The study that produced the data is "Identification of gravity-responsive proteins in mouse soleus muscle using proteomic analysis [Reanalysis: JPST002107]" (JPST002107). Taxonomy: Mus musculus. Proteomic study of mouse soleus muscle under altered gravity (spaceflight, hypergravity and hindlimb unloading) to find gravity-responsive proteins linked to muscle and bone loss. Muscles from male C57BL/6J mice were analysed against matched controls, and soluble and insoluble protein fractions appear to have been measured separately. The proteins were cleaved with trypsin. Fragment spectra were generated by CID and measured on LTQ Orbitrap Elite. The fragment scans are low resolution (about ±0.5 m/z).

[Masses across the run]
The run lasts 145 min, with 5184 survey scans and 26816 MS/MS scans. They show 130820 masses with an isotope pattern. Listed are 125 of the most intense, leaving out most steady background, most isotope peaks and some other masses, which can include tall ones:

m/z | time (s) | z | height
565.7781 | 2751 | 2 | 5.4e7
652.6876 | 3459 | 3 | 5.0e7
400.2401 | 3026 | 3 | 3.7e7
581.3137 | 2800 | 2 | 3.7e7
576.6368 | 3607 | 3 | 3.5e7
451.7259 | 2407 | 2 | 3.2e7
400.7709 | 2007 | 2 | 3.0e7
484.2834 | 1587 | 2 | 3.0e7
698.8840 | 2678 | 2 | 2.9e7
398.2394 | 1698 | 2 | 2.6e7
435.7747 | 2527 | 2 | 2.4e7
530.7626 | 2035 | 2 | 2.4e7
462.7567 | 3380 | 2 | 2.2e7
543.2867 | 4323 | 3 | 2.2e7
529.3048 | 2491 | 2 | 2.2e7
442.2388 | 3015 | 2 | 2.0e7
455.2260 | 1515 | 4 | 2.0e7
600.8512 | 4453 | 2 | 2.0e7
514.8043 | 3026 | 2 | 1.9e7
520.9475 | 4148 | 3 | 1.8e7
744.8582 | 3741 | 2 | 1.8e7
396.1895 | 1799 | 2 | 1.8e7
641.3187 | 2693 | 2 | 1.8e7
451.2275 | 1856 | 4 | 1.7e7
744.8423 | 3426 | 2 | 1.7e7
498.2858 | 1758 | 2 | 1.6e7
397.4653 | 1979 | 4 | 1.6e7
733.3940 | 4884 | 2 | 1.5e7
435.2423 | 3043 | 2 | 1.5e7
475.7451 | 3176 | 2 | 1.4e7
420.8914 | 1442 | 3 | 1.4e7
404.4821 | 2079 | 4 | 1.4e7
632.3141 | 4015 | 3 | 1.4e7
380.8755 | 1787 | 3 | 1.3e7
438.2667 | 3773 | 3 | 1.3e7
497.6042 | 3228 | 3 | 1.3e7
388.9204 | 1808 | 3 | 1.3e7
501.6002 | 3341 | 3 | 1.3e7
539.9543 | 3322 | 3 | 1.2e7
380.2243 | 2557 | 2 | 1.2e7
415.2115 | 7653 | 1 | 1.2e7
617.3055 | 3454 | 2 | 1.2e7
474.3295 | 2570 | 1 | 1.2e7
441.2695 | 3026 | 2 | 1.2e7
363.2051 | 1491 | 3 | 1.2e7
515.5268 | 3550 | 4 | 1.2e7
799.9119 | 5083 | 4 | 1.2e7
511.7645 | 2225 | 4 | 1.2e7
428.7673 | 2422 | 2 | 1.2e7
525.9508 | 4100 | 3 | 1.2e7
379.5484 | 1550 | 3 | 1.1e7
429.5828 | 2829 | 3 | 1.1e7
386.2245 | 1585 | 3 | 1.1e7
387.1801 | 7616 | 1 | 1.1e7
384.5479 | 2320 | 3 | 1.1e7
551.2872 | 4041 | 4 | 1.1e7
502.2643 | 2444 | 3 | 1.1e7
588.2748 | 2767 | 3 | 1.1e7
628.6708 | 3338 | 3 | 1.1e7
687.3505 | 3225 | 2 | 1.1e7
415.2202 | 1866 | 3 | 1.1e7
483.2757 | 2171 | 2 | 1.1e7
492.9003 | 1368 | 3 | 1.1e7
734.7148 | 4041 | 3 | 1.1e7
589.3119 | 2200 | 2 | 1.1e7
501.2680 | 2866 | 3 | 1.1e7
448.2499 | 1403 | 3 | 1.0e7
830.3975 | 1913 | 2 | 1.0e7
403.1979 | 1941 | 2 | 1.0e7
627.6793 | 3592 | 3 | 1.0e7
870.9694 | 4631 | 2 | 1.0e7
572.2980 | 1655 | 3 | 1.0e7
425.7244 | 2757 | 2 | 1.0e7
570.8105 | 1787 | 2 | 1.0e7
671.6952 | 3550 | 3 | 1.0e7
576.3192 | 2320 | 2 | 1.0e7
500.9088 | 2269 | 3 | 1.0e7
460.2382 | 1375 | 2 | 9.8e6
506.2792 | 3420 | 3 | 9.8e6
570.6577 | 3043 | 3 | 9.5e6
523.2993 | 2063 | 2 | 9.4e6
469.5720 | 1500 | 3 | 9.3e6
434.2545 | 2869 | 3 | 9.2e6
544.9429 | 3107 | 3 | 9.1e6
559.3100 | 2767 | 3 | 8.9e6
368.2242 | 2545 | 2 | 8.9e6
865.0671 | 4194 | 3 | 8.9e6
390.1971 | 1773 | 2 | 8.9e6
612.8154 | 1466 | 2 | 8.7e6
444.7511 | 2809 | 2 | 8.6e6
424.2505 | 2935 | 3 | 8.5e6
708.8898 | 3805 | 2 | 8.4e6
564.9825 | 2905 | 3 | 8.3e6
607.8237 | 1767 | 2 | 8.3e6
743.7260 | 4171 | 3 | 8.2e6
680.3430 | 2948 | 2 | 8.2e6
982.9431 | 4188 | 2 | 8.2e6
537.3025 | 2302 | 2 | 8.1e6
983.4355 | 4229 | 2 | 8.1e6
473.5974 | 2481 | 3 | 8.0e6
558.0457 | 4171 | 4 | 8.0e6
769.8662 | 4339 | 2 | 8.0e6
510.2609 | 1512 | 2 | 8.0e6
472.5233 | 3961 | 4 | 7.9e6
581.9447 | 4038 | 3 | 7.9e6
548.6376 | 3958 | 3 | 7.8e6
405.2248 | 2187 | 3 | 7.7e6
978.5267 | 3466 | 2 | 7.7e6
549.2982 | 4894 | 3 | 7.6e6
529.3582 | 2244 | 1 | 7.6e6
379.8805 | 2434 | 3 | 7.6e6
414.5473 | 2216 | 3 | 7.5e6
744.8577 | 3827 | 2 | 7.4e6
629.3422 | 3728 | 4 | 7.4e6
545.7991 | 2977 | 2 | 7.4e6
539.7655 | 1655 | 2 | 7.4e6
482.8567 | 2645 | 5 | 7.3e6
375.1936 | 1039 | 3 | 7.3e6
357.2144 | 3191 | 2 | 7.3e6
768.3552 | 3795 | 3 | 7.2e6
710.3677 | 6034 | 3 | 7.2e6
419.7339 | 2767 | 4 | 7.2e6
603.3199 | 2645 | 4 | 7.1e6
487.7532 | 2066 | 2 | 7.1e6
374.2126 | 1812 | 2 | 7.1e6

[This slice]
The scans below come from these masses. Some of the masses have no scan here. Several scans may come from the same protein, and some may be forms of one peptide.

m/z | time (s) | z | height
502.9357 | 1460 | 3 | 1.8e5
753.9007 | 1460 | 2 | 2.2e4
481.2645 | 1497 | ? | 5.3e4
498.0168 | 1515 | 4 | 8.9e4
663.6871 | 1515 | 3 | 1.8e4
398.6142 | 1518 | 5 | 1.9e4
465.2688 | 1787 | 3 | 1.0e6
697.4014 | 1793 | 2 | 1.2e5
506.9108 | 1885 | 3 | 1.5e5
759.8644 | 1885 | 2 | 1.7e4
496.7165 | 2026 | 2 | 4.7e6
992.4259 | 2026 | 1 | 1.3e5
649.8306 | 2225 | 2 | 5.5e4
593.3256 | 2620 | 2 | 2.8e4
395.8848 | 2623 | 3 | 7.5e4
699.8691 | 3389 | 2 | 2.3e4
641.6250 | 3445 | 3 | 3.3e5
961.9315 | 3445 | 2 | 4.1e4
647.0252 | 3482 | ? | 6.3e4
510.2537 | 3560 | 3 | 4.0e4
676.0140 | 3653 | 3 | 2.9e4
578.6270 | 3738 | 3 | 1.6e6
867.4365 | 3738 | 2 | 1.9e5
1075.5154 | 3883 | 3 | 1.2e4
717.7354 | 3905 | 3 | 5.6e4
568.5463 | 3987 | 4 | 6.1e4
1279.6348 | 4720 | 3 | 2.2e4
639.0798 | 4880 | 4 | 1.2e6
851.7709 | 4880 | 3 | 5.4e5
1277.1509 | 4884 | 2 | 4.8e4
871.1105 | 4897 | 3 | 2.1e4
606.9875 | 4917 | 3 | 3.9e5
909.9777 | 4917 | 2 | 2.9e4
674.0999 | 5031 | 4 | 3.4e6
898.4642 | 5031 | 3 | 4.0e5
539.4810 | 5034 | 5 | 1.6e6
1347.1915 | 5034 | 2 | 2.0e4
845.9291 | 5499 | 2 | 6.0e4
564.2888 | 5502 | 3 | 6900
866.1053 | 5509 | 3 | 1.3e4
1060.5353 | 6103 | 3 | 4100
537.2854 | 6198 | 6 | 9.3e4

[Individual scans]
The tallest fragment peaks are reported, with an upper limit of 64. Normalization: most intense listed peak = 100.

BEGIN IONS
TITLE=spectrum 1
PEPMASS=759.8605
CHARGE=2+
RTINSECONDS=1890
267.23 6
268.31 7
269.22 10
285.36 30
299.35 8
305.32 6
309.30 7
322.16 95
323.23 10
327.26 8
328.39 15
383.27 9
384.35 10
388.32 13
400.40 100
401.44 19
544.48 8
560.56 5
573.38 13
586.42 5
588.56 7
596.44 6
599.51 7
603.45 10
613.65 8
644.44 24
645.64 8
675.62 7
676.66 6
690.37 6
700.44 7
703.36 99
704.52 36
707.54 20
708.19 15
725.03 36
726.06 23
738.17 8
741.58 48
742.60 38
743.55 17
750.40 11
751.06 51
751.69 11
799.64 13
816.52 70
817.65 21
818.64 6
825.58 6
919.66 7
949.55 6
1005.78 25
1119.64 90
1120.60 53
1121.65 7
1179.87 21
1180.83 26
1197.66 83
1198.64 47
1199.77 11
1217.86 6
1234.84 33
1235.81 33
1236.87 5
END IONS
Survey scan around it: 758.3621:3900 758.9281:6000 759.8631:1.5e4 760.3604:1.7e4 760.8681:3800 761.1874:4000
ID: RKN[+0.9840]GLMDHEDFR, secure
Annotated peaks:
b3	400.40
y5	703.36
y2	322.16
y9	1119.64
b10	1197.66
b7	816.52
y9 M+1	1120.60
precursor-H2O++	751.06
b10 M+1	1198.64
y5 M+1	704.52
b2	285.36
b7 M+1	817.65
b3 M+1	401.44
b3-NH3	383.27
b2-NH3	268.31
b10++	599.51
b2-H2O	267.23
y2-NH3	305.32
y7	949.55
y9++	560.56

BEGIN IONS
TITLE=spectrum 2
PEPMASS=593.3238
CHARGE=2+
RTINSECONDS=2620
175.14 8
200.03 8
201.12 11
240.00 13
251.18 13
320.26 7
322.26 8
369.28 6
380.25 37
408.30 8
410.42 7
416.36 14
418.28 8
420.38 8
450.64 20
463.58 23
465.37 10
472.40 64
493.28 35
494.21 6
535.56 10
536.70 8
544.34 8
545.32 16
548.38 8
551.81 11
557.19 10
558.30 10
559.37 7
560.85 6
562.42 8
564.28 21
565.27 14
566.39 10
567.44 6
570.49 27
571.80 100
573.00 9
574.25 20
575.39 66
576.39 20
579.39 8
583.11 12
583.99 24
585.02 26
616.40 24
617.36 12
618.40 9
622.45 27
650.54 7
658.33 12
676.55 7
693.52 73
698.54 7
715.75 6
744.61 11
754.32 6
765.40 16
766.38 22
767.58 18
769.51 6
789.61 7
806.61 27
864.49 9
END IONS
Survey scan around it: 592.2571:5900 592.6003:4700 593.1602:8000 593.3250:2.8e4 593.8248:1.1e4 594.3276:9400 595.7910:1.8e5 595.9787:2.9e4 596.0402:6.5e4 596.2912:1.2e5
ID: LEHLAEK[+43.0058]FR, favoured
Annotated peaks:
y5	693.52
y7++	472.40
b3	380.25
y3 or b4	493.28
y6	806.61
y4	622.45
b5	564.28
b7	864.49
y1	175.14
y2	322.26
y6-NH3	789.61

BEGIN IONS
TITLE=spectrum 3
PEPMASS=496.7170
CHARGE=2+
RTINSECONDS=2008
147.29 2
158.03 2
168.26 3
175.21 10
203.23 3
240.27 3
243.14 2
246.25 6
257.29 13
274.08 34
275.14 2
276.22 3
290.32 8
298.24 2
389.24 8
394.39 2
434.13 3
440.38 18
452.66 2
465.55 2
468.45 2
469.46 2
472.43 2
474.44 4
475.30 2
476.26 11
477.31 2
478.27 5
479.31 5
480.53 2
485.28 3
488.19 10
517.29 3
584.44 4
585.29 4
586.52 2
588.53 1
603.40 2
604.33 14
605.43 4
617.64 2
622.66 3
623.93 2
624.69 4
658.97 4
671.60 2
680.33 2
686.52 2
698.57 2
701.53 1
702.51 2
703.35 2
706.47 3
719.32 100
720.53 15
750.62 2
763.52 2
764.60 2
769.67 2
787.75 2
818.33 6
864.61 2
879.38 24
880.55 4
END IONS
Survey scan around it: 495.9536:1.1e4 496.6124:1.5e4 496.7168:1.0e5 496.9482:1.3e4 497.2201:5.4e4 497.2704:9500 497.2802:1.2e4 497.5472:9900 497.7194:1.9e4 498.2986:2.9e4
ID: IC[+57.0215]DQWDR, secure
Annotated peaks:
y5	719.32
b2	274.08
y6	879.38
y6++	440.38
y4	604.33
y3	476.26
y1	175.21
b3	389.24
y2	290.32
a2	246.25
b6	818.33
y4 M+1	605.43
y6 M+1	880.55
b4	517.29
b5	703.35
y1-NH3	158.03
y3 M+1	477.31

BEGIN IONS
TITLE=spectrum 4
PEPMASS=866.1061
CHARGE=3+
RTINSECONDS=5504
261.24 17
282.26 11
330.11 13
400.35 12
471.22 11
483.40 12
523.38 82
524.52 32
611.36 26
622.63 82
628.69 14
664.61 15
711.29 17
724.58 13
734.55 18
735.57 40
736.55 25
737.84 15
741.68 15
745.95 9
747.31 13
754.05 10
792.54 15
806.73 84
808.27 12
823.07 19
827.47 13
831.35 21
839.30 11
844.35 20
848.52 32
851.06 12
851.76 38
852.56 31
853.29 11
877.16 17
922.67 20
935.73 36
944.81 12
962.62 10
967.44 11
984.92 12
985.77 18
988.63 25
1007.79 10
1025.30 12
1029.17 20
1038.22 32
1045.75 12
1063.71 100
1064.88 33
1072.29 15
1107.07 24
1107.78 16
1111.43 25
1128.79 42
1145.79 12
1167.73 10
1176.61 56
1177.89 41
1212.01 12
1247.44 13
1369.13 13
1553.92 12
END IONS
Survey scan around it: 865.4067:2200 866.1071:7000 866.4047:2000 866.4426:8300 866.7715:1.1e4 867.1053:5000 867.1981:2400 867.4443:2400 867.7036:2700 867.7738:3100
ID: NNIDK[+43.0058]LEGDHQLIQEALVFDNK, favoured; or [+43.0058]-NNIDKLEGDHQLIQEALVFDNK, outside chance
Too few site-determining ions to place the modification firmly.
Annotated peaks for the first candidate:
y9	1063.71
y7	806.73
y5	622.63
y4	523.38
y10	1176.61
y6	735.57
y8	935.73
y9 M+1	1064.88
y4 M+1	524.52
b5-NH3	611.36
y6 M+1	736.55
b19++	1111.43
b16-H2O++	922.67
y2	261.24
b12++	711.29
b6	741.68
b6-NH3	724.58
y9-H2O	1045.75

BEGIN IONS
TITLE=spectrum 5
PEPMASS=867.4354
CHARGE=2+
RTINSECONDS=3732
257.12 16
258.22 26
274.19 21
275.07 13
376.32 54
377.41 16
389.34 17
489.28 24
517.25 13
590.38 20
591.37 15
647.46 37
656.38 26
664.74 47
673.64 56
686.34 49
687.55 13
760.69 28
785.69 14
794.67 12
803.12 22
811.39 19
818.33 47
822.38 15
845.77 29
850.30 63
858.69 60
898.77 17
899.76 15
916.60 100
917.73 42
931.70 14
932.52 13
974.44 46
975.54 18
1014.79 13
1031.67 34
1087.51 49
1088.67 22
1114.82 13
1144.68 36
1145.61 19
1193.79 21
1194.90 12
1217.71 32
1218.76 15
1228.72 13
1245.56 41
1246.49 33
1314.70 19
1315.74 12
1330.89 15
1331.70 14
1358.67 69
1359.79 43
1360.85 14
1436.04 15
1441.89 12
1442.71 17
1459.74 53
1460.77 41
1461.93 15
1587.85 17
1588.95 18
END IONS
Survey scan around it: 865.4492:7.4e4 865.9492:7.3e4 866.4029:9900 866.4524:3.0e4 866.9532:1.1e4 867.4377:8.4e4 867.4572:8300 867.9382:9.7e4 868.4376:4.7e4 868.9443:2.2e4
Relative to scan 3, the neutral mass is about 741.44 Da heavier. Shared peaks include that scan's b2, b3, b4 and b6. Moved by the same mass, divided by the ion's charge: that scan's y1 to 916.60 (y8 here), y2 to 1031.67 (y9 here), y3 to 1217.71 (y10 here), y5 to 1460.77 (y12 here), y6++ to 811.39 (y13++ here).
ID: IC[+57.0215]DQWDRLGTLTQK, secure
Annotated peaks:
y8	916.60
b11	1358.67
precursor-H2O++	858.69
y11++	673.64
y3	376.32
b12	1459.74
b8	1087.51
b5-NH3	686.34
b6	818.33
b7	974.44
b11 M+1	1359.79
y8 M+1	917.73
y12	1460.77
b10	1245.56
y6	647.46
b9	1144.68
y9	1031.67
b10 M+1	1246.49
y10	1217.71
y2-NH3	258.22
y4 or a4	489.28
b8 M+1	1088.67
b2	274.19
y5	590.38
b9 M+1	1145.61
y13++	811.39
b13 M+1	1588.95
b7 M+1	975.54
b3	389.34
b13	1587.85
b12-NH3	1442.71
y2-H2O or b2-NH3	257.12
y3 M+1	377.41
y10 M+1	1218.76
y12 M+1	1461.93
b4	517.25
b13++	794.67

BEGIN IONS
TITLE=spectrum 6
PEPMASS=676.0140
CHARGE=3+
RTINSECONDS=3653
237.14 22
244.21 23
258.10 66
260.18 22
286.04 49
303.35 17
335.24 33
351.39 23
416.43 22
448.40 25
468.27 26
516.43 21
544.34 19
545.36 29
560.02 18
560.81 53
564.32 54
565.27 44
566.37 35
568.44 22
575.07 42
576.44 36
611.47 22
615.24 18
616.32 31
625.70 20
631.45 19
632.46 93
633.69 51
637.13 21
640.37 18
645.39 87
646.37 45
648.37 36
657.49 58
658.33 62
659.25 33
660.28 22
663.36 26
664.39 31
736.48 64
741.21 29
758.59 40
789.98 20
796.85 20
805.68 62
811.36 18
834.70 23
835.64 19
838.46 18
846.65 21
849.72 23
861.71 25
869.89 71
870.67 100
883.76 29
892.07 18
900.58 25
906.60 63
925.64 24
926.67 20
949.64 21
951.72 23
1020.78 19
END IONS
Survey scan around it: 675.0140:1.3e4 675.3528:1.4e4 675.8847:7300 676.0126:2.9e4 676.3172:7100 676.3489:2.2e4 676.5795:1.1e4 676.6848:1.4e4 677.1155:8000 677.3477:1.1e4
ID: ILLQHEATPSSLC[+57.0215]QLC[+57.0215]R, secure
Annotated peaks:
y5	736.48
b8	906.60
b7	805.68
y9++	560.81
y4	576.44
y2	335.24
y15++	900.58
y3	448.40
y10++	611.47
b12-H2O++	637.13
b15++	846.65
b14++	789.98
b5++	303.35

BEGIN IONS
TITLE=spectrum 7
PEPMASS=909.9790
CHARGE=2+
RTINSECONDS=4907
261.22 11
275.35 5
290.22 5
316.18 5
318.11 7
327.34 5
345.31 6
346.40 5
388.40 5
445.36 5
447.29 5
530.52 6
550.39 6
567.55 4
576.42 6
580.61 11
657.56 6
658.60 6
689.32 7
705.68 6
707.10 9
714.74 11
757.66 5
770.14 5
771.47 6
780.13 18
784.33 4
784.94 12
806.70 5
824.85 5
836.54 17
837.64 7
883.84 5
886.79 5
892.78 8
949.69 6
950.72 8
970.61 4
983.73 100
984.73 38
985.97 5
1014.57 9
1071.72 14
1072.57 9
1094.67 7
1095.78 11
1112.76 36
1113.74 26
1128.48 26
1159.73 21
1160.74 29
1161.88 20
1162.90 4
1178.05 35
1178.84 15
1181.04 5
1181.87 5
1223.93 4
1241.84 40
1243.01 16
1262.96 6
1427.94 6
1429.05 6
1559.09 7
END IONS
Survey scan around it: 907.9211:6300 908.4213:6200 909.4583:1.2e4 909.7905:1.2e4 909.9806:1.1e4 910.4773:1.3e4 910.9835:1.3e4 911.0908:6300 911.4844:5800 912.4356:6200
ID: LFMWEEPEVQAALKK, secure
Annotated peaks:
y9	983.73
y11	1241.84
y9 M+1	984.73
y10	1112.76
y10 M+1	1113.74
y13++	780.13
b6	836.54
y11 M+1	1243.01
y12++	714.74
b2	261.22
y10-NH3	1095.78
b5-H2O	689.32
b6 M+1	837.64
y10-H2O	1094.67
y12 M+1	1429.05
y5	530.52
y12	1427.94
y6	658.60
a4	550.39
y8	886.79
y2	275.35
y7	757.66
y3	388.40
y11-H2O	1223.93

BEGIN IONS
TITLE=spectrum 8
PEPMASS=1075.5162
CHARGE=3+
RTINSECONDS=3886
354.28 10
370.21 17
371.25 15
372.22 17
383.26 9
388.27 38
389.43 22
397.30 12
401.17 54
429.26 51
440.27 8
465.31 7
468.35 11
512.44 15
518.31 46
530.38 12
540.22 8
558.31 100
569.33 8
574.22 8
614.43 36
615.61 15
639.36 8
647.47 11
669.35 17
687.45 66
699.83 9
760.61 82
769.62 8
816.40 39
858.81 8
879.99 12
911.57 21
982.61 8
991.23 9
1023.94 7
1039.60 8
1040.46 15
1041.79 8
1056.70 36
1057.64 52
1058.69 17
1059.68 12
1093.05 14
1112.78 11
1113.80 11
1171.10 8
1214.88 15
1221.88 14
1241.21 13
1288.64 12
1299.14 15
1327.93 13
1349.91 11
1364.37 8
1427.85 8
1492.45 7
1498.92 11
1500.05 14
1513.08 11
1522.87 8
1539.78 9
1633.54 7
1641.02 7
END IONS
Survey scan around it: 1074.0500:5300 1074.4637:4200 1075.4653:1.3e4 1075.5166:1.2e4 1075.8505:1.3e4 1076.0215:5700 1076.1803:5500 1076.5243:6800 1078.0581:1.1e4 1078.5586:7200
ID: [+43.0058]-AQKEEAAEAAAPASQNGDDLENLEDPEKLK, uncertain
Annotated peaks:
y3	388.27
y19++	1056.70
y5	614.43
y5 M+1	615.61
y10	1214.88
y11	1327.93
b11	1113.80
b3-NH3	354.28
b29++ or y13-H2O	1539.78
y27++	1427.85

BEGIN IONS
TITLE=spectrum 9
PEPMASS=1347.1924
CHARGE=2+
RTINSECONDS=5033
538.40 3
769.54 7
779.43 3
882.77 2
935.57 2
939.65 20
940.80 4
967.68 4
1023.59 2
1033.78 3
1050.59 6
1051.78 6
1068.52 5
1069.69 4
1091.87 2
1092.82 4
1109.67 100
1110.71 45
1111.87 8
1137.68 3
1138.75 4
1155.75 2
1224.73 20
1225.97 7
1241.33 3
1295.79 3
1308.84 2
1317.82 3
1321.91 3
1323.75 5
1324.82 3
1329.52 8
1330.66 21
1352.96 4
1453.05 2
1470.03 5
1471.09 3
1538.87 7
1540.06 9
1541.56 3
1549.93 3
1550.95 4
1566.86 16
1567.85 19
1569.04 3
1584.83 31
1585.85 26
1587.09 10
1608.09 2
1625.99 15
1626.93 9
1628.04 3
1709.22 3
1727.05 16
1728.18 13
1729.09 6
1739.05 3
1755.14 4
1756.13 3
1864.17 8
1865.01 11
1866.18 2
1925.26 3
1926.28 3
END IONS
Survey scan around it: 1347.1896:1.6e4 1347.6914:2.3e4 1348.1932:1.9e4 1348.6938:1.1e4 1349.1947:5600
ID: NVNIQNFHTSWKDGLGLC[+57.0215]ALIHR, secure
Annotated peaks:
y10	1109.67
y10 M+1	1110.71
b13	1584.83
b13 M+1	1585.85
y11	1224.73
y8	939.65
b13-NH3	1567.85
y15	1727.05
b13-H2O	1566.86
y14	1625.99
y15 M+1	1728.18
y14 M+1	1626.93
y16	1864.17
y6	769.54
y13	1538.87
b9-H2O	1050.59
b9	1068.52
b11-H2O	1323.75
y8 M+1	940.80
b9 M+1	1069.69
b10-NH3	1138.75
y12	1352.96
b8	967.68
b13-NH3 M+1	1569.04
b10-H2O	1137.68
y4	538.40
b10	1155.75
y7	882.77
y14-H2O	1608.09

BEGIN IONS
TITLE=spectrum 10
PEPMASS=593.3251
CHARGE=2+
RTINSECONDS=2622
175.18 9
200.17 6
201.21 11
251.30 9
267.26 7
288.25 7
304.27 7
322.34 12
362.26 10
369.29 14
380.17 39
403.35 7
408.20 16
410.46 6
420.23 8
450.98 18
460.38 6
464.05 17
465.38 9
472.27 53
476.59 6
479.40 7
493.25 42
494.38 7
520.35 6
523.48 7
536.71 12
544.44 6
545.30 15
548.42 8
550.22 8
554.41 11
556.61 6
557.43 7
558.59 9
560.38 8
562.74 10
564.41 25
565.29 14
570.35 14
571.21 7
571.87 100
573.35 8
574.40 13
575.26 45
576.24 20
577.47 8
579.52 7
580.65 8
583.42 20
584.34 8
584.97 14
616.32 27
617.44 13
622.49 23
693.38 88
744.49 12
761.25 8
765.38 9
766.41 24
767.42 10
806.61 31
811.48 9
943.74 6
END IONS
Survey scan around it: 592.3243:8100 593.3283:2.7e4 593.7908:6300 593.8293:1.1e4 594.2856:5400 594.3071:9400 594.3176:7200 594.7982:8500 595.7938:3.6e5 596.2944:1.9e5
ID: LEHLAEK[+43.0058]FR, probable
Annotated peaks:
y5	693.38
y7++	472.27
y3 or b4	493.25
b3	380.17
y6	806.61
b5	564.41
y4	622.49
y8++	536.71
y2	322.34
b3-H2O	362.26
y1	175.18
y2-H2O	304.27

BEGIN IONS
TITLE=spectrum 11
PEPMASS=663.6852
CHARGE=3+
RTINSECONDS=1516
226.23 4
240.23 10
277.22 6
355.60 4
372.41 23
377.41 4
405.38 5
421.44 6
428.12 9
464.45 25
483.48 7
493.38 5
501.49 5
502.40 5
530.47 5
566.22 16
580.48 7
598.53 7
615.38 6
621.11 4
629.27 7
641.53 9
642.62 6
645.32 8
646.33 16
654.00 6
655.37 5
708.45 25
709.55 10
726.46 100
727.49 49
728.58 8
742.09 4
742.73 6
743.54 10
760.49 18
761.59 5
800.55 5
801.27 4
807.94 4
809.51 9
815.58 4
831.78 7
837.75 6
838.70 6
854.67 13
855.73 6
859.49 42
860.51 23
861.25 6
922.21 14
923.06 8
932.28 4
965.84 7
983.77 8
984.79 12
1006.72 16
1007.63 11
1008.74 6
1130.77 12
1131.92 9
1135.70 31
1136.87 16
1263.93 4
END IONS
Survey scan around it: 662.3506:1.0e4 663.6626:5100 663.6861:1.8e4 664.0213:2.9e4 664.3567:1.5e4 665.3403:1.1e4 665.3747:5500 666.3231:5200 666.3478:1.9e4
ID: NRTGTETVFEKPKEGPAK, secure
Annotated peaks:
y7	726.46
y7 M+1	727.49
b8	859.49
b10	1135.70
y4	372.41
b8 M+1	860.51
b7	760.49
y10++	566.22
b10 M+1	1136.87
b9	1006.72
b17++	922.21
y8	854.67
y10	1130.77
b9 M+1	1007.63
b7-NH3	743.54
y8++	428.12
y15++ or b14++	809.51
y10 M+1	1131.92
b6-H2O	641.53
y9	983.77
y8 M+1	855.73
b7 M+1	761.59
a5	502.40
y5	501.49
b5	530.47
b11	1263.93

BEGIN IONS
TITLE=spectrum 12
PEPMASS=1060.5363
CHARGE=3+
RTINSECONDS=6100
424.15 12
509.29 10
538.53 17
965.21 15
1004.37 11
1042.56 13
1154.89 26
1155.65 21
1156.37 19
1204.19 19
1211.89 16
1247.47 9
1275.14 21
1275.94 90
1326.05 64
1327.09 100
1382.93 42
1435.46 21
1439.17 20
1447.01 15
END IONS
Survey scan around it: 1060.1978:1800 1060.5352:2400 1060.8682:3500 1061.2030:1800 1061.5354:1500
ID: SSIQITGALEDQMNQLKQYEHNIIN[+0.9840]YK, outside chance; or SSIQITGALEDQMNQLKQYEHN[+0.9840]IINYK, outside chance; or SSIQITGALEDQMNQLKQYEHNIINYK picked at isotope +1, outside chance; or SSIQITGALEDQMN[+0.9840]QLKQYEHNIINYK, outside chance
Annotated peaks for the first candidate:
y21++	1275.94
y22++	1326.05
y23++	1382.93
y18++	1154.89
b25++	1435.46
y4	538.53
y19++	1211.89
y24++	1447.01
y24+++	965.21
y20++	1247.47

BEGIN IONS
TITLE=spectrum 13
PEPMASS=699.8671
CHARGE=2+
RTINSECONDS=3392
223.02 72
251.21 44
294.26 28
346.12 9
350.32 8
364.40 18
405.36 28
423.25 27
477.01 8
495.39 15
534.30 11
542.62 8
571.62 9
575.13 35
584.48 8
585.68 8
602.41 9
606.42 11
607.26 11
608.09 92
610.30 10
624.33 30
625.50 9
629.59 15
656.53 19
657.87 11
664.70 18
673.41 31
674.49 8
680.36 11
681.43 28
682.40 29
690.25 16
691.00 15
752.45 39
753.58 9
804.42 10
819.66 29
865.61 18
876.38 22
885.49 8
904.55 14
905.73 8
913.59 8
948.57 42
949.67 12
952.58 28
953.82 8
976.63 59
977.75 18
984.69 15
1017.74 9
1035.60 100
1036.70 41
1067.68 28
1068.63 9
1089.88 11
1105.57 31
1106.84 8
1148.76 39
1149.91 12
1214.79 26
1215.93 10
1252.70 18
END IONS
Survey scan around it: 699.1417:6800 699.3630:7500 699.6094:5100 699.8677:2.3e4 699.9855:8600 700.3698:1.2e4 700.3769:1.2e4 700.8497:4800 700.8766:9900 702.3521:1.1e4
ID: AIFDSLKENAYK, secure
Annotated peaks:
y10++	608.09
y6	752.45
y5	624.33
y8	952.58
y9	1067.68
y10	1214.79
y11++	664.70
y7	865.61
b11	1252.70
y4	495.39
precursor-H2O++	691.00
b8	904.55
b5	534.30
y10 M+1	1215.93
y9 M+1	1068.63
y6 M+1	753.58
y5 M+1	625.50
y8++	477.01
b8 M+1	905.73

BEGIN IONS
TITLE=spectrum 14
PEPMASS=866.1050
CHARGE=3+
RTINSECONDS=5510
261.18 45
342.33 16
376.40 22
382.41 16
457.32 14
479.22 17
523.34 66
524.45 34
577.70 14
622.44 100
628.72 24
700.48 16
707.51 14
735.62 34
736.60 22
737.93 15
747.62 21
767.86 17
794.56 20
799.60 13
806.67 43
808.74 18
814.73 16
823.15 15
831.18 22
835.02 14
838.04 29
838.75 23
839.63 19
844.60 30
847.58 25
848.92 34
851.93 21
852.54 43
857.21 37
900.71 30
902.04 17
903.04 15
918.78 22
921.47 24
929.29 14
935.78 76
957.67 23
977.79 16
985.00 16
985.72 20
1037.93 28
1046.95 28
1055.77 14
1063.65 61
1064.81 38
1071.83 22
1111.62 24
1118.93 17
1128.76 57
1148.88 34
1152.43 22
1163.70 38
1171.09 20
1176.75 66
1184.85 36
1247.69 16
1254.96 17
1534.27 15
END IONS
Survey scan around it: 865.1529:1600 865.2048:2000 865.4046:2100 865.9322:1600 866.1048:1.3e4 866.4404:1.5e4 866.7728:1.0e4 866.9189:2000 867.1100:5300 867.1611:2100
ID: NNIDK[+43.0058]LEGDHQLIQEALVFDNK, probable
Annotated peaks:
y5	622.44
y8	935.78
y10	1176.75
y4	523.34
y9	1063.65
y2	261.18
b7-H2O	852.54
y7	806.67
y9 M+1	1064.81
y20++	1184.85
y6	735.62
b18++	1037.93
y3	376.40
b13++	767.86
b3	342.33
y17++	985.00
b4	457.32

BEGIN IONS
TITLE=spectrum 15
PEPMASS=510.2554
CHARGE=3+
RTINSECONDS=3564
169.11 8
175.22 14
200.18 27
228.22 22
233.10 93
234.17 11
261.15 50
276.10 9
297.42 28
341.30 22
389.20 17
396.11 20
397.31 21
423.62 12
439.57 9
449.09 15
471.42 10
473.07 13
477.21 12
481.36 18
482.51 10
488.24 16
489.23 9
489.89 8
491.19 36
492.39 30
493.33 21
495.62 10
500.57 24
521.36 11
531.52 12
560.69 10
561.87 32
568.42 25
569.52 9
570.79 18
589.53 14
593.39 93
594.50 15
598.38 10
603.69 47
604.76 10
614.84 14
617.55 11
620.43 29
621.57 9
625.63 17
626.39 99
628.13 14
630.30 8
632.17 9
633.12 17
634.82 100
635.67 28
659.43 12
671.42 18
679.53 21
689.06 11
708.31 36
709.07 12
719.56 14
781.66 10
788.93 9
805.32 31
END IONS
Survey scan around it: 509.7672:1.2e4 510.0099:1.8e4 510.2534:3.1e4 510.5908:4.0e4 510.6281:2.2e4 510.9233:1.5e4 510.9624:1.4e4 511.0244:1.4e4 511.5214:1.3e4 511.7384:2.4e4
ID: no reliable match

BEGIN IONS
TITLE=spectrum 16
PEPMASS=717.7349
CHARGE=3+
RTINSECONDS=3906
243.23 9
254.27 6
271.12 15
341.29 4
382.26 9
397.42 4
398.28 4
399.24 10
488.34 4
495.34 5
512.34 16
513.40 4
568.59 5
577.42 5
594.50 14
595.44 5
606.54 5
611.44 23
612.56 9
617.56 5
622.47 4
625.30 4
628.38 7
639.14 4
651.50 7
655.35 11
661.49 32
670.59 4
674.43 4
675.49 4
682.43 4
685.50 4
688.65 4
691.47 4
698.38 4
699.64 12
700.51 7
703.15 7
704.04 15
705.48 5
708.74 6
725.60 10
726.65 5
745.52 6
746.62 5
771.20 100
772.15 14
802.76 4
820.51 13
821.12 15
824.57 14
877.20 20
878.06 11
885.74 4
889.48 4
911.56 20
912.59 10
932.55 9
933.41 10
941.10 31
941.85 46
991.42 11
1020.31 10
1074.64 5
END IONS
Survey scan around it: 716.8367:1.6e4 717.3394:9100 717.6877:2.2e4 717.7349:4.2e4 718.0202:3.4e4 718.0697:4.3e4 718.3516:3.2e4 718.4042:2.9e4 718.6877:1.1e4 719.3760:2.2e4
ID: [+43.0058]-VKQLVPVRDQSLQEELAR, favoured; or VK[+43.0058]QLVPVRDQSLQEELAR, outside chance
Too few site-determining ions to place the modification firmly.
Annotated peaks for the first candidate:
y13++	771.20
y16++	941.10
b5	611.44
y15++	877.20
b4	512.34
b2	271.12
b12++	704.04
y14++	820.51
b3	399.24
a2	243.23
b3-NH3	382.26
b5 M+1	612.56
y6	745.52
b4-NH3	495.34
y3-H2O	341.29
b6-NH3	691.47
b4 M+1	513.40
y4	488.34

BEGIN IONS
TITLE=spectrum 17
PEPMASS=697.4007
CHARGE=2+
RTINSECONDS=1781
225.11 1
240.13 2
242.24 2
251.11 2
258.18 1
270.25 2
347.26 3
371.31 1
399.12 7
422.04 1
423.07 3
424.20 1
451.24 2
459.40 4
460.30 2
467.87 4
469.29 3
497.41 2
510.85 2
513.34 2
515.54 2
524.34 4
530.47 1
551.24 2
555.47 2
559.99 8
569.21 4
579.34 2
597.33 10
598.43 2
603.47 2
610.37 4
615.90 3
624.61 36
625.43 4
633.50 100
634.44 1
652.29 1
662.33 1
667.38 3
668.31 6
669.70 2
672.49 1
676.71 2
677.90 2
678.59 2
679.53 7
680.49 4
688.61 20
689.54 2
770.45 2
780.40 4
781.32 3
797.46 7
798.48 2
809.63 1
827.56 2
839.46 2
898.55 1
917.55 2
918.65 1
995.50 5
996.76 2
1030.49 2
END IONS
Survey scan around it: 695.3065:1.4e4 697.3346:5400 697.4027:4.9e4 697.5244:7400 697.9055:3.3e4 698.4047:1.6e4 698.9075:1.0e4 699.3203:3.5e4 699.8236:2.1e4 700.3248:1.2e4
ID: RLERLEHLAEK, secure
Annotated peaks:
b10++	624.61
precursor-H2O++	688.61
y5	597.33
b3	399.12
b6	797.46
b5	668.31
y8	995.50
b6-NH3	780.40
y3	347.26
b6-NH3 M+1	781.32
b4	555.47
b6 M+1	798.48
y7	839.46
y5 M+1	598.43

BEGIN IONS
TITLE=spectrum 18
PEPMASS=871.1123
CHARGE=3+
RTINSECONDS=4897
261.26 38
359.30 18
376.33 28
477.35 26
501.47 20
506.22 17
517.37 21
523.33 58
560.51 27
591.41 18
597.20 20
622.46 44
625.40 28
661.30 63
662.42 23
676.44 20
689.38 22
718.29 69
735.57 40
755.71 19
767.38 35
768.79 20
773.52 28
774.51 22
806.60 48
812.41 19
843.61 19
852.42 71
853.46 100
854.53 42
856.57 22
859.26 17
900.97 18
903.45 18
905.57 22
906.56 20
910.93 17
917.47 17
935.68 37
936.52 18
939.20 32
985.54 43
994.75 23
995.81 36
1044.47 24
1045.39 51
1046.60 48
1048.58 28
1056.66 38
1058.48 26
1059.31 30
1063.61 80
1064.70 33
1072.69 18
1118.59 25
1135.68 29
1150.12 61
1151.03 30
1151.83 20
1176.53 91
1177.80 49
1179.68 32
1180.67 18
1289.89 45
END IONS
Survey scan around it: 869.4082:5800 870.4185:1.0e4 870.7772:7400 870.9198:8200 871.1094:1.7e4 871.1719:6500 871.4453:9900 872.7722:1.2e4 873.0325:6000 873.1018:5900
ID: NNIDK[+58.0055]LEGDHQLIQEALVFDNK, outside chance
Annotated peaks:
b20++	1176.53
y9	1063.61
b12++	718.29
y4	523.33
b18++	1045.39
y7	806.60
y11	1289.89
y5	622.46
y6	735.57
y2	261.26
y8	935.68
b17++	995.81
y9 M+1	1064.70
b16++	939.20
y19++	1135.68
b5-H2O	625.40
y3	376.33
b19++	1118.59
b13+++	517.37
y3-NH3	359.30
b15++	903.45
y8 M+1	936.52

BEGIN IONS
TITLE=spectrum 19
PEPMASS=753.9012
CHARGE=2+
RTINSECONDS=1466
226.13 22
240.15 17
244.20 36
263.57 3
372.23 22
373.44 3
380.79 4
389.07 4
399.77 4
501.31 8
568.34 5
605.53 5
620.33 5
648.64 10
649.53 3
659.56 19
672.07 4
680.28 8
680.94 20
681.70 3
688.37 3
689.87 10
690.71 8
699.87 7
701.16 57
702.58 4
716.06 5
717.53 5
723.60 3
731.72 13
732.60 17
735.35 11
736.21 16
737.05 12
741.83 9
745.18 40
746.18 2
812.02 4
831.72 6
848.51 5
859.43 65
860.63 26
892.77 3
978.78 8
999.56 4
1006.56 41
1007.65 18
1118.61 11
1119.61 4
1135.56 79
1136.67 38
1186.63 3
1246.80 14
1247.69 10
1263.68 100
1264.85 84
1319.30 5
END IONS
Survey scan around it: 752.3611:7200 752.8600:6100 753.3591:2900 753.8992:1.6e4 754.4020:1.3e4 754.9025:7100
Relative to scan 11, this peptide measures about 482.25 Da lighter. Recurring here: that scan's b8, b9 and b11. Shifted by that mass, divided by the ion's charge: that scan's b17++ to 680.94 (b12++ here), y7 to 244.20 (y2 here), y9 to 501.31 (y4 here).
ID: NRTGTETVFEKPK, secure
Annotated peaks:
b11	1263.68
b11 M+1	1264.85
y10 or b10	1135.56
b8	859.43
b9	1006.56
precursor-H2O++	745.18
y2	244.20
b8 M+1	860.63
y2-H2O	226.13
b3 or y3	372.23
b12++	680.94
b9 M+1	1007.65
y10-NH3 or b10-NH3	1118.61
y4	501.31
y7	848.51
b7++	380.79

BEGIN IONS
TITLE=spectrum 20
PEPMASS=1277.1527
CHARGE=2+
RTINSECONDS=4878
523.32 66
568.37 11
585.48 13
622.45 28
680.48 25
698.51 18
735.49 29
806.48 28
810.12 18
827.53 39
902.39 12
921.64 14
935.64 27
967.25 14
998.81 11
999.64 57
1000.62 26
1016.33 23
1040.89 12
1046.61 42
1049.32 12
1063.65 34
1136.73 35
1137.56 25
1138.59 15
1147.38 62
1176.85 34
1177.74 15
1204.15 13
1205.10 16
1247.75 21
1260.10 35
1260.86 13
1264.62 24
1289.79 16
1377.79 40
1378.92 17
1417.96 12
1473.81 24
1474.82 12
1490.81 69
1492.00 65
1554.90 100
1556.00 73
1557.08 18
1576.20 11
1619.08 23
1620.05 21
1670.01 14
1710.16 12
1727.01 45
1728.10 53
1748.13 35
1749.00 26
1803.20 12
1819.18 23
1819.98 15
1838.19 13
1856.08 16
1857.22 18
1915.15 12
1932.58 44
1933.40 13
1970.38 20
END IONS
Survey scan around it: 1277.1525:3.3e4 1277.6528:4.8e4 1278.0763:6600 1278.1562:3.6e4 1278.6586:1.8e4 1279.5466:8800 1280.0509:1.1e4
Compared with scan 14, this peptide measures about 43.00 Da lighter. The peaks in common include scan 14's y4, y5, y6, y7, y8, y9 and y10. Moved by the same mass, divided by the ion's charge: that scan's b18++ to 1016.33.
ID: NNIDKLEGDHQLIQEALVFDNK, secure
Annotated peaks:
y13	1554.90
y13 M+1	1556.00
b13	1490.81
y4	523.32
b13 M+1	1492.00
b20++	1147.38
b9	999.64
y15 M+1	1728.10
y15	1727.01
y9-NH3	1046.61
b12	1377.79
b7	827.53
b10	1136.73
b15	1748.13
y10	1176.85
y9	1063.65
y6	735.49
y7	806.48
y5	622.45
y8	935.64
b15 M+1	1749.00
b9 M+1	1000.62
b10 M+1	1137.56
b6-H2O	680.48
b11	1264.62
b13-NH3	1473.81
b18++	1016.33
b14	1619.08
b14 M+1	1620.05
b11-NH3	1247.75
b14++	810.12
b6	698.51
y16 M+1	1857.22
b12 M+1	1378.92
y11	1289.79
y16	1856.08
y10 M+1	1177.74
y14	1670.01
b5	585.48
b13-NH3 M+1	1474.82
y12	1417.96
b17-NH3	1915.15
y18++	1049.32
b5-NH3	568.37

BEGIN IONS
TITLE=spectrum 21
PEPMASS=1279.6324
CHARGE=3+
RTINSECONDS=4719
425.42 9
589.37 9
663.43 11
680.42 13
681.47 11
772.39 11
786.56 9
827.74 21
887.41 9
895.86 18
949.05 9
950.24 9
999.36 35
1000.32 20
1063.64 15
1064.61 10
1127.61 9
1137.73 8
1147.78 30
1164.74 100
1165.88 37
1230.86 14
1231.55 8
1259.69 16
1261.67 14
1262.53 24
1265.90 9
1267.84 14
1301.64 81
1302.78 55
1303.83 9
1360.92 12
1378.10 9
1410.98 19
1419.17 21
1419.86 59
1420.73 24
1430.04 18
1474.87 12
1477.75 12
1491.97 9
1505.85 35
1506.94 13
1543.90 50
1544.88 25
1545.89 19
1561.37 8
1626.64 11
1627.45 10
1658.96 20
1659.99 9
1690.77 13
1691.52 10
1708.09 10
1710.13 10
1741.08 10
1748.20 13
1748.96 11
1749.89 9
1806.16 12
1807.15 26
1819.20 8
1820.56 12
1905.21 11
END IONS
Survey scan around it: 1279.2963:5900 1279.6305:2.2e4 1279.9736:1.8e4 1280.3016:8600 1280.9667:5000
Against scan 20, the neutral mass is about 1283.58 Da heavier. Recurring here: scan 20's b7, b9 and b20++.
ID: NNIDKLEGDHQLIQ[+0.9840]EALVFDNKHTNYTMEHIR, uncertain; or NNIDKLEGDHQ[+0.9840]LIQEALVFDNKHTNYTMEHIR, outside chance; or NNIDKLEGDHQLIQEALVFDN[+0.9840]KHTNYTMEHIR, outside chance
Too few site-determining ions to place the modification firmly.
Annotated peaks for the first candidate:
y9	1164.74
y10	1301.64
y23++	1419.86
y10 M+1	1302.78
y12	1543.90
y9 M+1	1165.88
y25++	1505.85
b9	999.36
b20++	1147.78
y12 M+1	1544.88
b7	827.74
b9 M+1	1000.32
y13	1658.96
y23-H2O++	1410.98
y11	1430.04
y8	1063.64
y20++	1230.86
y14	1806.16
y15	1905.21
y8 M+1	1064.61
y3	425.42
y6	786.56
y13 M+1	1659.99

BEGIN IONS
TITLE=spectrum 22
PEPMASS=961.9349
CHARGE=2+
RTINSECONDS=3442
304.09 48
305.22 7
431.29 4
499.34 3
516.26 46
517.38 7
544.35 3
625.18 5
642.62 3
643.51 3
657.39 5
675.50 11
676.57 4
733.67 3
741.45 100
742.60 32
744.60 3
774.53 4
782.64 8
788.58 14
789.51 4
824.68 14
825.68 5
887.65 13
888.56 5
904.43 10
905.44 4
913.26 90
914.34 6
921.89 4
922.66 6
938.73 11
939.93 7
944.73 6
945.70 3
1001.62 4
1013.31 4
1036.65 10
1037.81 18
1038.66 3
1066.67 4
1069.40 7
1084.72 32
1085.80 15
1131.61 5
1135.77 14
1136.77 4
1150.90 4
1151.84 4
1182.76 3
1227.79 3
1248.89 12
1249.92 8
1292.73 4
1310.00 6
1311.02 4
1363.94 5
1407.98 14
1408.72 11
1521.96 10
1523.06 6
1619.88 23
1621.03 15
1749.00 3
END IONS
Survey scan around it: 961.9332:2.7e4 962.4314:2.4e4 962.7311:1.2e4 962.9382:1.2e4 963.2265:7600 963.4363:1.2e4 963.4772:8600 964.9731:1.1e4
ID: MLDAEDIVNT[+79.9663]PKPDER, secure
Annotated peaks:
y6	741.45
precursor-H3PO4++	913.26
y2	304.09
y4	516.26
y6 M+1	742.60
b10-H3PO4	1084.72
b14	1619.88
y9-H3PO4	1037.81
b10-H3PO4 M+1	1085.80
b14 M+1	1621.03
b12	1407.98
y7-H3PO4	824.68
y9	1135.77
b7	788.58
b8	887.65
y10	1248.89
y8-H3PO4	938.73
b6	675.50
y7-H2O	904.43
b14-H3PO4	1521.96
y8	1036.65
y13++	782.64
y10 M+1	1249.92
y4 M+1	517.38
y7	922.66
b14-H3PO4 M+1	1523.06
b12-H3PO4	1310.00
y7-H3PO4 M+1	825.68
y10++	625.18
b8 M+1	888.56
y11	1363.94
b6-H2O	657.39
b12-H3PO4 M+1	1311.02
y9 M+1	1136.77
y10-H3PO4	1150.90
b9	1001.62
b6 M+1	676.57
b4	431.29
b7 M+1	789.51
y7-H2O M+1	905.44
b10	1182.76
b15	1749.00
y4-NH3	499.34
y13-H3PO4++	733.67
y9-H3PO4 M+1	1038.66

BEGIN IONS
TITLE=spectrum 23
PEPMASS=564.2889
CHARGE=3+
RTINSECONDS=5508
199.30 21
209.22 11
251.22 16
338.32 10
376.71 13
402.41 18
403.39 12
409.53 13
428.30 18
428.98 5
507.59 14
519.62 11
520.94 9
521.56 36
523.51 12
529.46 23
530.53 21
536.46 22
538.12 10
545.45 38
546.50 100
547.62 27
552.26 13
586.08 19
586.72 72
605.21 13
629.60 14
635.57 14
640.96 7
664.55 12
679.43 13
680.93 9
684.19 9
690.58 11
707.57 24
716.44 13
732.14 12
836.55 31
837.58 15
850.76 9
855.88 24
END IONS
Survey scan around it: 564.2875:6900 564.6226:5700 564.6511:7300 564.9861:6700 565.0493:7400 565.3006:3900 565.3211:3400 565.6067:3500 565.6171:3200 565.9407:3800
Relative to scan 7, this peptide measures about 128.10 Da lighter. The peaks in common include scan 7's b6. Shifted by that mass: that scan's y5 to 402.41 (y4 here), y6 to 530.53 (y5 here), y7 to 629.60 (y6 here).
ID: LFMWEEPEVQAALK, probable
Annotated peaks:
b6	836.55
y5	530.53
y4	402.41
b6 M+1	837.58
y6	629.60
b11++	680.93

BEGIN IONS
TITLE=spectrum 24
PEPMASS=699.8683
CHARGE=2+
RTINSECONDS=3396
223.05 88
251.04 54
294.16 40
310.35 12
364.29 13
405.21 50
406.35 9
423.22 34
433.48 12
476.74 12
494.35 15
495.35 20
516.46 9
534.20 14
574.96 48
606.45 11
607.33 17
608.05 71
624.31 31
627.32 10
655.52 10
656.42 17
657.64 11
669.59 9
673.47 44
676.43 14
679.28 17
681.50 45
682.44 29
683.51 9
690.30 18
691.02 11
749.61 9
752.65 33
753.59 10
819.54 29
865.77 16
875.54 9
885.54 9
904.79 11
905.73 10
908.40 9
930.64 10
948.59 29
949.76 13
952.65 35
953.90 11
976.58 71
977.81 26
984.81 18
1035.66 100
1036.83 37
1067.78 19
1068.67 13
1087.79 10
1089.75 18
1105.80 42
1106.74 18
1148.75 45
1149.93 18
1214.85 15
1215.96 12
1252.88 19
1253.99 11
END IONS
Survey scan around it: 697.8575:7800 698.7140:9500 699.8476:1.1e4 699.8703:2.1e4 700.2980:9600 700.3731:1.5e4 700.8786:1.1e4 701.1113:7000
The same precursor as scan 13 and at about the same time. Shared peaks include that scan's y4, y5, y6, y7, y8, y9, y10 and y10++.
ID: AIFDSLKENAYK, secure
Annotated peaks:
y10++	608.05
y8	952.65
y6	752.65
y5	624.31
y4	495.35
b11	1252.88
y9	1067.78
b10	1089.75
y7	865.77
y10	1214.85
y9 M+1	1068.67
y3-NH3	364.29
y2	310.35
y7++	433.48
y10 M+1	1215.96
y5-H2O	606.45
precursor-H2O++	691.02
b8	904.79
b11 M+1	1253.99
y6 M+1	753.59
b5-H2O	516.46

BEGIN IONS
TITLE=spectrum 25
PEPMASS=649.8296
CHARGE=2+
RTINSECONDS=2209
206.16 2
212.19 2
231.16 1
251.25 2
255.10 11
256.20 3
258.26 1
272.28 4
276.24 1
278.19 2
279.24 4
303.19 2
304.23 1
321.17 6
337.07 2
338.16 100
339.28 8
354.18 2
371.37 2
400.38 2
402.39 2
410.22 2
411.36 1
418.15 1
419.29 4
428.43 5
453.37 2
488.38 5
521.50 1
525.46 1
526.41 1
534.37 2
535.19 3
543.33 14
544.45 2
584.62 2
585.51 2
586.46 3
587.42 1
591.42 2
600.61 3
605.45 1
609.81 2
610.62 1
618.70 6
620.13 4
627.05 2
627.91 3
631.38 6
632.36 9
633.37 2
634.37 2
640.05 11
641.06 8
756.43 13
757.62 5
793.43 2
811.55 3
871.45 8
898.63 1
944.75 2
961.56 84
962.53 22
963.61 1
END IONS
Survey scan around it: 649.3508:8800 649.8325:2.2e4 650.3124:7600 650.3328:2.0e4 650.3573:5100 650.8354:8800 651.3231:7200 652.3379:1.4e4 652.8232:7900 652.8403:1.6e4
ID: [+57.0215]-KLEDFRDYR, outside chance; or KLE[+57.0215]DFRDYR, outside chance; or K[+57.0215]LEDFRDYR, outside chance
Too few site-determining ions to place the modification firmly.
Annotated peaks for the first candidate:
y2	338.16
b7	961.56
b7 M+1	962.53
b4	543.33
y5	756.43
y6	871.45
y2-NH3	321.17
b3	428.43
y5 M+1	757.62
b3-H2O	410.22
y4-H2O	591.42
b4 M+1	544.45

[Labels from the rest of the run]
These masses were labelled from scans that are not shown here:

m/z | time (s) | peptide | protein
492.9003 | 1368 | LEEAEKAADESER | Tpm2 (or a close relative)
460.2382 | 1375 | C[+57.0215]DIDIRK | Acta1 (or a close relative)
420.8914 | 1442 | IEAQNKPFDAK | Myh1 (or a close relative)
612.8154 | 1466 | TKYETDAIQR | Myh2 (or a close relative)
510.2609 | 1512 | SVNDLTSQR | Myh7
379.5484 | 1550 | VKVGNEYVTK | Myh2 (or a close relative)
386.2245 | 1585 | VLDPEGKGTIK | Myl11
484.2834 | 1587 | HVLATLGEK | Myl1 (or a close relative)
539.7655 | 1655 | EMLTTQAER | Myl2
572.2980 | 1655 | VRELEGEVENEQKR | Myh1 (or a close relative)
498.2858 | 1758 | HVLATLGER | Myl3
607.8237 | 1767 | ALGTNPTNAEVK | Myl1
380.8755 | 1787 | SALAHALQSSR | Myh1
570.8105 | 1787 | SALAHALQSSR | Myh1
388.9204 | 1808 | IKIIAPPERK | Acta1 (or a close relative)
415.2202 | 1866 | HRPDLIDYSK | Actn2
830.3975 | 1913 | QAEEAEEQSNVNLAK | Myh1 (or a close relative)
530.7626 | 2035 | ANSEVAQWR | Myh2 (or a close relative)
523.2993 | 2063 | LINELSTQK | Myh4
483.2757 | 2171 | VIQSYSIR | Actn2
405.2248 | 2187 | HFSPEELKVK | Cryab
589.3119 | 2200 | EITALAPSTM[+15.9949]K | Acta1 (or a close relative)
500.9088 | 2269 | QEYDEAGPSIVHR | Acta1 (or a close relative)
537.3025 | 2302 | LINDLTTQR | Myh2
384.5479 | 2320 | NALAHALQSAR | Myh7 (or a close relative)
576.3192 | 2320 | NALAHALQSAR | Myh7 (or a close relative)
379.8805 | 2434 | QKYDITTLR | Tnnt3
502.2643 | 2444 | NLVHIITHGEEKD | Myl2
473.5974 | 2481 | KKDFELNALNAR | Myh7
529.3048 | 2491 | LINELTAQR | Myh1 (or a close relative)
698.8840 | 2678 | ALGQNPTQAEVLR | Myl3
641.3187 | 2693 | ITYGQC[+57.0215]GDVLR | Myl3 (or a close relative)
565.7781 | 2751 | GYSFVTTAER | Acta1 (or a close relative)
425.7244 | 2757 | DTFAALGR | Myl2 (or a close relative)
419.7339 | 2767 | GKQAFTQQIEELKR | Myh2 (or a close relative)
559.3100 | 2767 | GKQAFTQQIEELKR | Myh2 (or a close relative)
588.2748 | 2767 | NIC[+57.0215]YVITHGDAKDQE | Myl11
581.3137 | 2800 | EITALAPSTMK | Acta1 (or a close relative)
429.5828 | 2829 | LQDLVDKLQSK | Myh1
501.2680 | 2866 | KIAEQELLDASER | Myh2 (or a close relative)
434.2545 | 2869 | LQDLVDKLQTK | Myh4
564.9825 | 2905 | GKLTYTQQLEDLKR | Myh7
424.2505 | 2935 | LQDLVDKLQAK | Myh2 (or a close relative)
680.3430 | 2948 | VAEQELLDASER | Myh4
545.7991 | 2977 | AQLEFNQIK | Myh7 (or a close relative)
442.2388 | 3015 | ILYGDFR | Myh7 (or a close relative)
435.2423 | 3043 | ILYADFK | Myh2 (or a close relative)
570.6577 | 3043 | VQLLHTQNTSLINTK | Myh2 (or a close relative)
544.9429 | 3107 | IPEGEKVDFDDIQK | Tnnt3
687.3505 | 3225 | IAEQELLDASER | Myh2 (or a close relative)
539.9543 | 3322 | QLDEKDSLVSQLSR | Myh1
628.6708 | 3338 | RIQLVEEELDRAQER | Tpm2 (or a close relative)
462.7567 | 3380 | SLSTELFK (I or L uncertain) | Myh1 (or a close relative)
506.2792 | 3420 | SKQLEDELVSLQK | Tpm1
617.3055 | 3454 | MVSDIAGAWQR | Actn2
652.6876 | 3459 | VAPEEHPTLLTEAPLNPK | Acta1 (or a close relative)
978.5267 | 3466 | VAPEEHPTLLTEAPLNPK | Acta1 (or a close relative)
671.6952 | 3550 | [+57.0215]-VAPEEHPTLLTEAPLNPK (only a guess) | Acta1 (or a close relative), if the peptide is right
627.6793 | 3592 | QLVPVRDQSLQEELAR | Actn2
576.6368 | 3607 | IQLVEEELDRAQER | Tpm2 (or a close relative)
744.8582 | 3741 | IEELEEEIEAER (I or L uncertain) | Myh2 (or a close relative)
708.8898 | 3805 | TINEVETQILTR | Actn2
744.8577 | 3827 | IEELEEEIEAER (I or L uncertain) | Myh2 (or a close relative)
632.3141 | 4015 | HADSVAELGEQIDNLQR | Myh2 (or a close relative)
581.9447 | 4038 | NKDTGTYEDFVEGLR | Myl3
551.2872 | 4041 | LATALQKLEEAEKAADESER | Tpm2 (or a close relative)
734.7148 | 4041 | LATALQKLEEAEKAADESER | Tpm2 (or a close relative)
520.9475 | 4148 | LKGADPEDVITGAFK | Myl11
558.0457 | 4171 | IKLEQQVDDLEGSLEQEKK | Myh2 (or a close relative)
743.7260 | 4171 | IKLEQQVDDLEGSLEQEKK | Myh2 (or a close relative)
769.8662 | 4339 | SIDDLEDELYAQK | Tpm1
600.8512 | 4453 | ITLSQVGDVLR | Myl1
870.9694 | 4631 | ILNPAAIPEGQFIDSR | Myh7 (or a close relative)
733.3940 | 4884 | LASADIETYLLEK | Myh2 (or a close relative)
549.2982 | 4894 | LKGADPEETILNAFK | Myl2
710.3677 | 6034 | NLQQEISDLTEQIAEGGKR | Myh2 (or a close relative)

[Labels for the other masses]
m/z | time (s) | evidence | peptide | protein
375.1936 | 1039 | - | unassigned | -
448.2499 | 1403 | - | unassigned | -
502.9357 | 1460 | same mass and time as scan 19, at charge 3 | NRTGTETVFEKPK | Mustn1
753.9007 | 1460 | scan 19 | NRTGTETVFEKPK | Mustn1
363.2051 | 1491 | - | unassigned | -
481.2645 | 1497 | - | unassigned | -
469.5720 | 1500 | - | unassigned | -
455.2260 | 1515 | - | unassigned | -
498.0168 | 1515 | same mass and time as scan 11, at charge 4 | NRTGTETVFEKPKEGPAK | Mustn1
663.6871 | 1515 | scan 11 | NRTGTETVFEKPKEGPAK | Mustn1
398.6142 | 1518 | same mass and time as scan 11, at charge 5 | NRTGTETVFEKPKEGPAK | Mustn1
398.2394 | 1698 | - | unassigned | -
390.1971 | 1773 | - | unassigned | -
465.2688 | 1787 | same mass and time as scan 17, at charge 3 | RLERLEHLAEK | Actn2
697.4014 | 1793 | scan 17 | RLERLEHLAEK | Actn2
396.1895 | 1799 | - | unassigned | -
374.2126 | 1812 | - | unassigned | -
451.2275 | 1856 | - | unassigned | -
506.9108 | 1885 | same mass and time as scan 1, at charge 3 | RKN[+0.9840]GLMDHEDFR | Actn2
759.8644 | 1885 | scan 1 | RKN[+0.9840]GLMDHEDFR | Actn2
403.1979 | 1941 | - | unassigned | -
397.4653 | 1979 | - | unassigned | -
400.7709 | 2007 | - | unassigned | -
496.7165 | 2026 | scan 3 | IC[+57.0215]DQWDR | Actn2
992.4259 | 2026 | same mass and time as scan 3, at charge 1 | IC[+57.0215]DQWDR | Actn2
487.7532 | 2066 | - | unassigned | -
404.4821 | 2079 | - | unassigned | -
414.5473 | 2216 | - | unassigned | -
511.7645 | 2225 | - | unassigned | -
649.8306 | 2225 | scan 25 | [+57.0215]-KLEDFRDYR (only a guess) | Actn2 (or a close relative), if the peptide is right
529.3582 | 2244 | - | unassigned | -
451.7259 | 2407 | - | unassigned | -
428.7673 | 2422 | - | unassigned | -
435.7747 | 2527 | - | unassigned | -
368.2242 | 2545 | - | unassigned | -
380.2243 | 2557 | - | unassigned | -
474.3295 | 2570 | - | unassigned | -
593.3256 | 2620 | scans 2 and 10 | LEHLAEK[+43.0058]FR | Actn2
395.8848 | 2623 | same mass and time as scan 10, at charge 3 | LEHLAEK[+43.0058]FR | Actn2
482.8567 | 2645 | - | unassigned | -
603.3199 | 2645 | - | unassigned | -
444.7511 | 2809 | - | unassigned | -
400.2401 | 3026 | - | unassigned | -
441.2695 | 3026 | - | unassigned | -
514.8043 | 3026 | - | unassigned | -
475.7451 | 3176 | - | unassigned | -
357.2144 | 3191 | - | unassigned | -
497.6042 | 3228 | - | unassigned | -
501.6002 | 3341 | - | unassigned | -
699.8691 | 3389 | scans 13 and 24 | AIFDSLKENAYK | Ankrd1
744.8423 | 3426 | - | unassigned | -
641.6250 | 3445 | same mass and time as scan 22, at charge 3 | MLDAEDIVNT[+79.9663]PKPDER | Actn2
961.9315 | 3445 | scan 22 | MLDAEDIVNT[+79.9663]PKPDER | Actn2
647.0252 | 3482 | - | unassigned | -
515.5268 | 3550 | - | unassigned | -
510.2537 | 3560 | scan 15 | unassigned | -
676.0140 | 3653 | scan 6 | ILLQHEATPSSLC[+57.0215]QLC[+57.0215]R | Asb5
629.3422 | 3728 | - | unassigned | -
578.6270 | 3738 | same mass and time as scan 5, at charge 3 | IC[+57.0215]DQWDRLGTLTQK | Actn2
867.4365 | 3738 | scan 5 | IC[+57.0215]DQWDRLGTLTQK | Actn2
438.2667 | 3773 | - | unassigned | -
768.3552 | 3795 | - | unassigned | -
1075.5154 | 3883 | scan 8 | [+43.0058]-AQKEEAAEAAAPASQNGDDLENLEDPEKLK (only a guess) | Apobec2, if the peptide is right
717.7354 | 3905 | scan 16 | [+43.0058]-VKQLVPVRDQSLQEELAR (site uncertain) | Actn2
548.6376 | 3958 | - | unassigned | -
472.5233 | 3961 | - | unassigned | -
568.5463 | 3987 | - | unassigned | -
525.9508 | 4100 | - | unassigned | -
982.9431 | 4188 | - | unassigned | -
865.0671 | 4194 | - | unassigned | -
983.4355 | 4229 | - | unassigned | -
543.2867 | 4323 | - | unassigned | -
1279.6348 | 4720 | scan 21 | NNIDKLEGDHQLIQ[+0.9840]EALVFDNKHTNYTMEHIR (site uncertain) | Actn2
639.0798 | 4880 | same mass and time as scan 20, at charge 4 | NNIDKLEGDHQLIQEALVFDNK | Actn2
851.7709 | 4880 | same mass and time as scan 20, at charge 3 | NNIDKLEGDHQLIQEALVFDNK | Actn2
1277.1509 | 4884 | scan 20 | NNIDKLEGDHQLIQEALVFDNK | Actn2
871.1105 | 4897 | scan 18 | NNIDK[+58.0055]LEGDHQLIQEALVFDNK (only a guess) | Actn2, if the peptide is right
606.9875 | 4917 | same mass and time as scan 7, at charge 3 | LFMWEEPEVQAALKK | Apobec2
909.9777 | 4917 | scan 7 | LFMWEEPEVQAALKK | Apobec2
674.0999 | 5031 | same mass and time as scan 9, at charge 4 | NVNIQNFHTSWKDGLGLC[+57.0215]ALIHR | Actn2
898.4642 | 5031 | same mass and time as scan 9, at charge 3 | NVNIQNFHTSWKDGLGLC[+57.0215]ALIHR | Actn2
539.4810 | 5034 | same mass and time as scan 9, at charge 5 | NVNIQNFHTSWKDGLGLC[+57.0215]ALIHR | Actn2
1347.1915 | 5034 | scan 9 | NVNIQNFHTSWKDGLGLC[+57.0215]ALIHR | Actn2
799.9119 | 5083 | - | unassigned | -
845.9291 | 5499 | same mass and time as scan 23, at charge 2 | LFMWEEPEVQAALK | Apobec2
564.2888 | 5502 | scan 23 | LFMWEEPEVQAALK | Apobec2
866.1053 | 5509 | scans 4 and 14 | NNIDK[+43.0058]LEGDHQLIQEALVFDNK | Actn2
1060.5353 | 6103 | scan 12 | SSIQITGALEDQMNQLKQYEHNIIN[+0.9840]YK (only a guess) | Actn2, if the peptide is right
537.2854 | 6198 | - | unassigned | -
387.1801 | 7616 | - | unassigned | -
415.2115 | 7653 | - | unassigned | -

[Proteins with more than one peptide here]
- Scans 1, 3, 4, 5, 9, 10, 14, 16, 17, 20, 21 and 22: 10 peptides of Alpha-actinin-2 (Actn2, Q9JI91). These scans cover residues 170-192, 228-243, 395-407, 486-499, 614-631, 690-721 and 768-779 of its 894 residues. Scans 2, 12, 18 and 25 may belong here too.
- Scans 7 and 23: 2 peptides of C->U-editing enzyme APOBEC-2 (Apobec2, Q9WV35). These scans cover residues 154-168 of its 224 residues. Scan 8 may belong here too.
- Scans 11 and 19: 2 peptides of Musculoskeletal embryonic nuclear protein 1 (Mustn1, Q99JI1). These scans cover residues 61-78 of its 82 residues.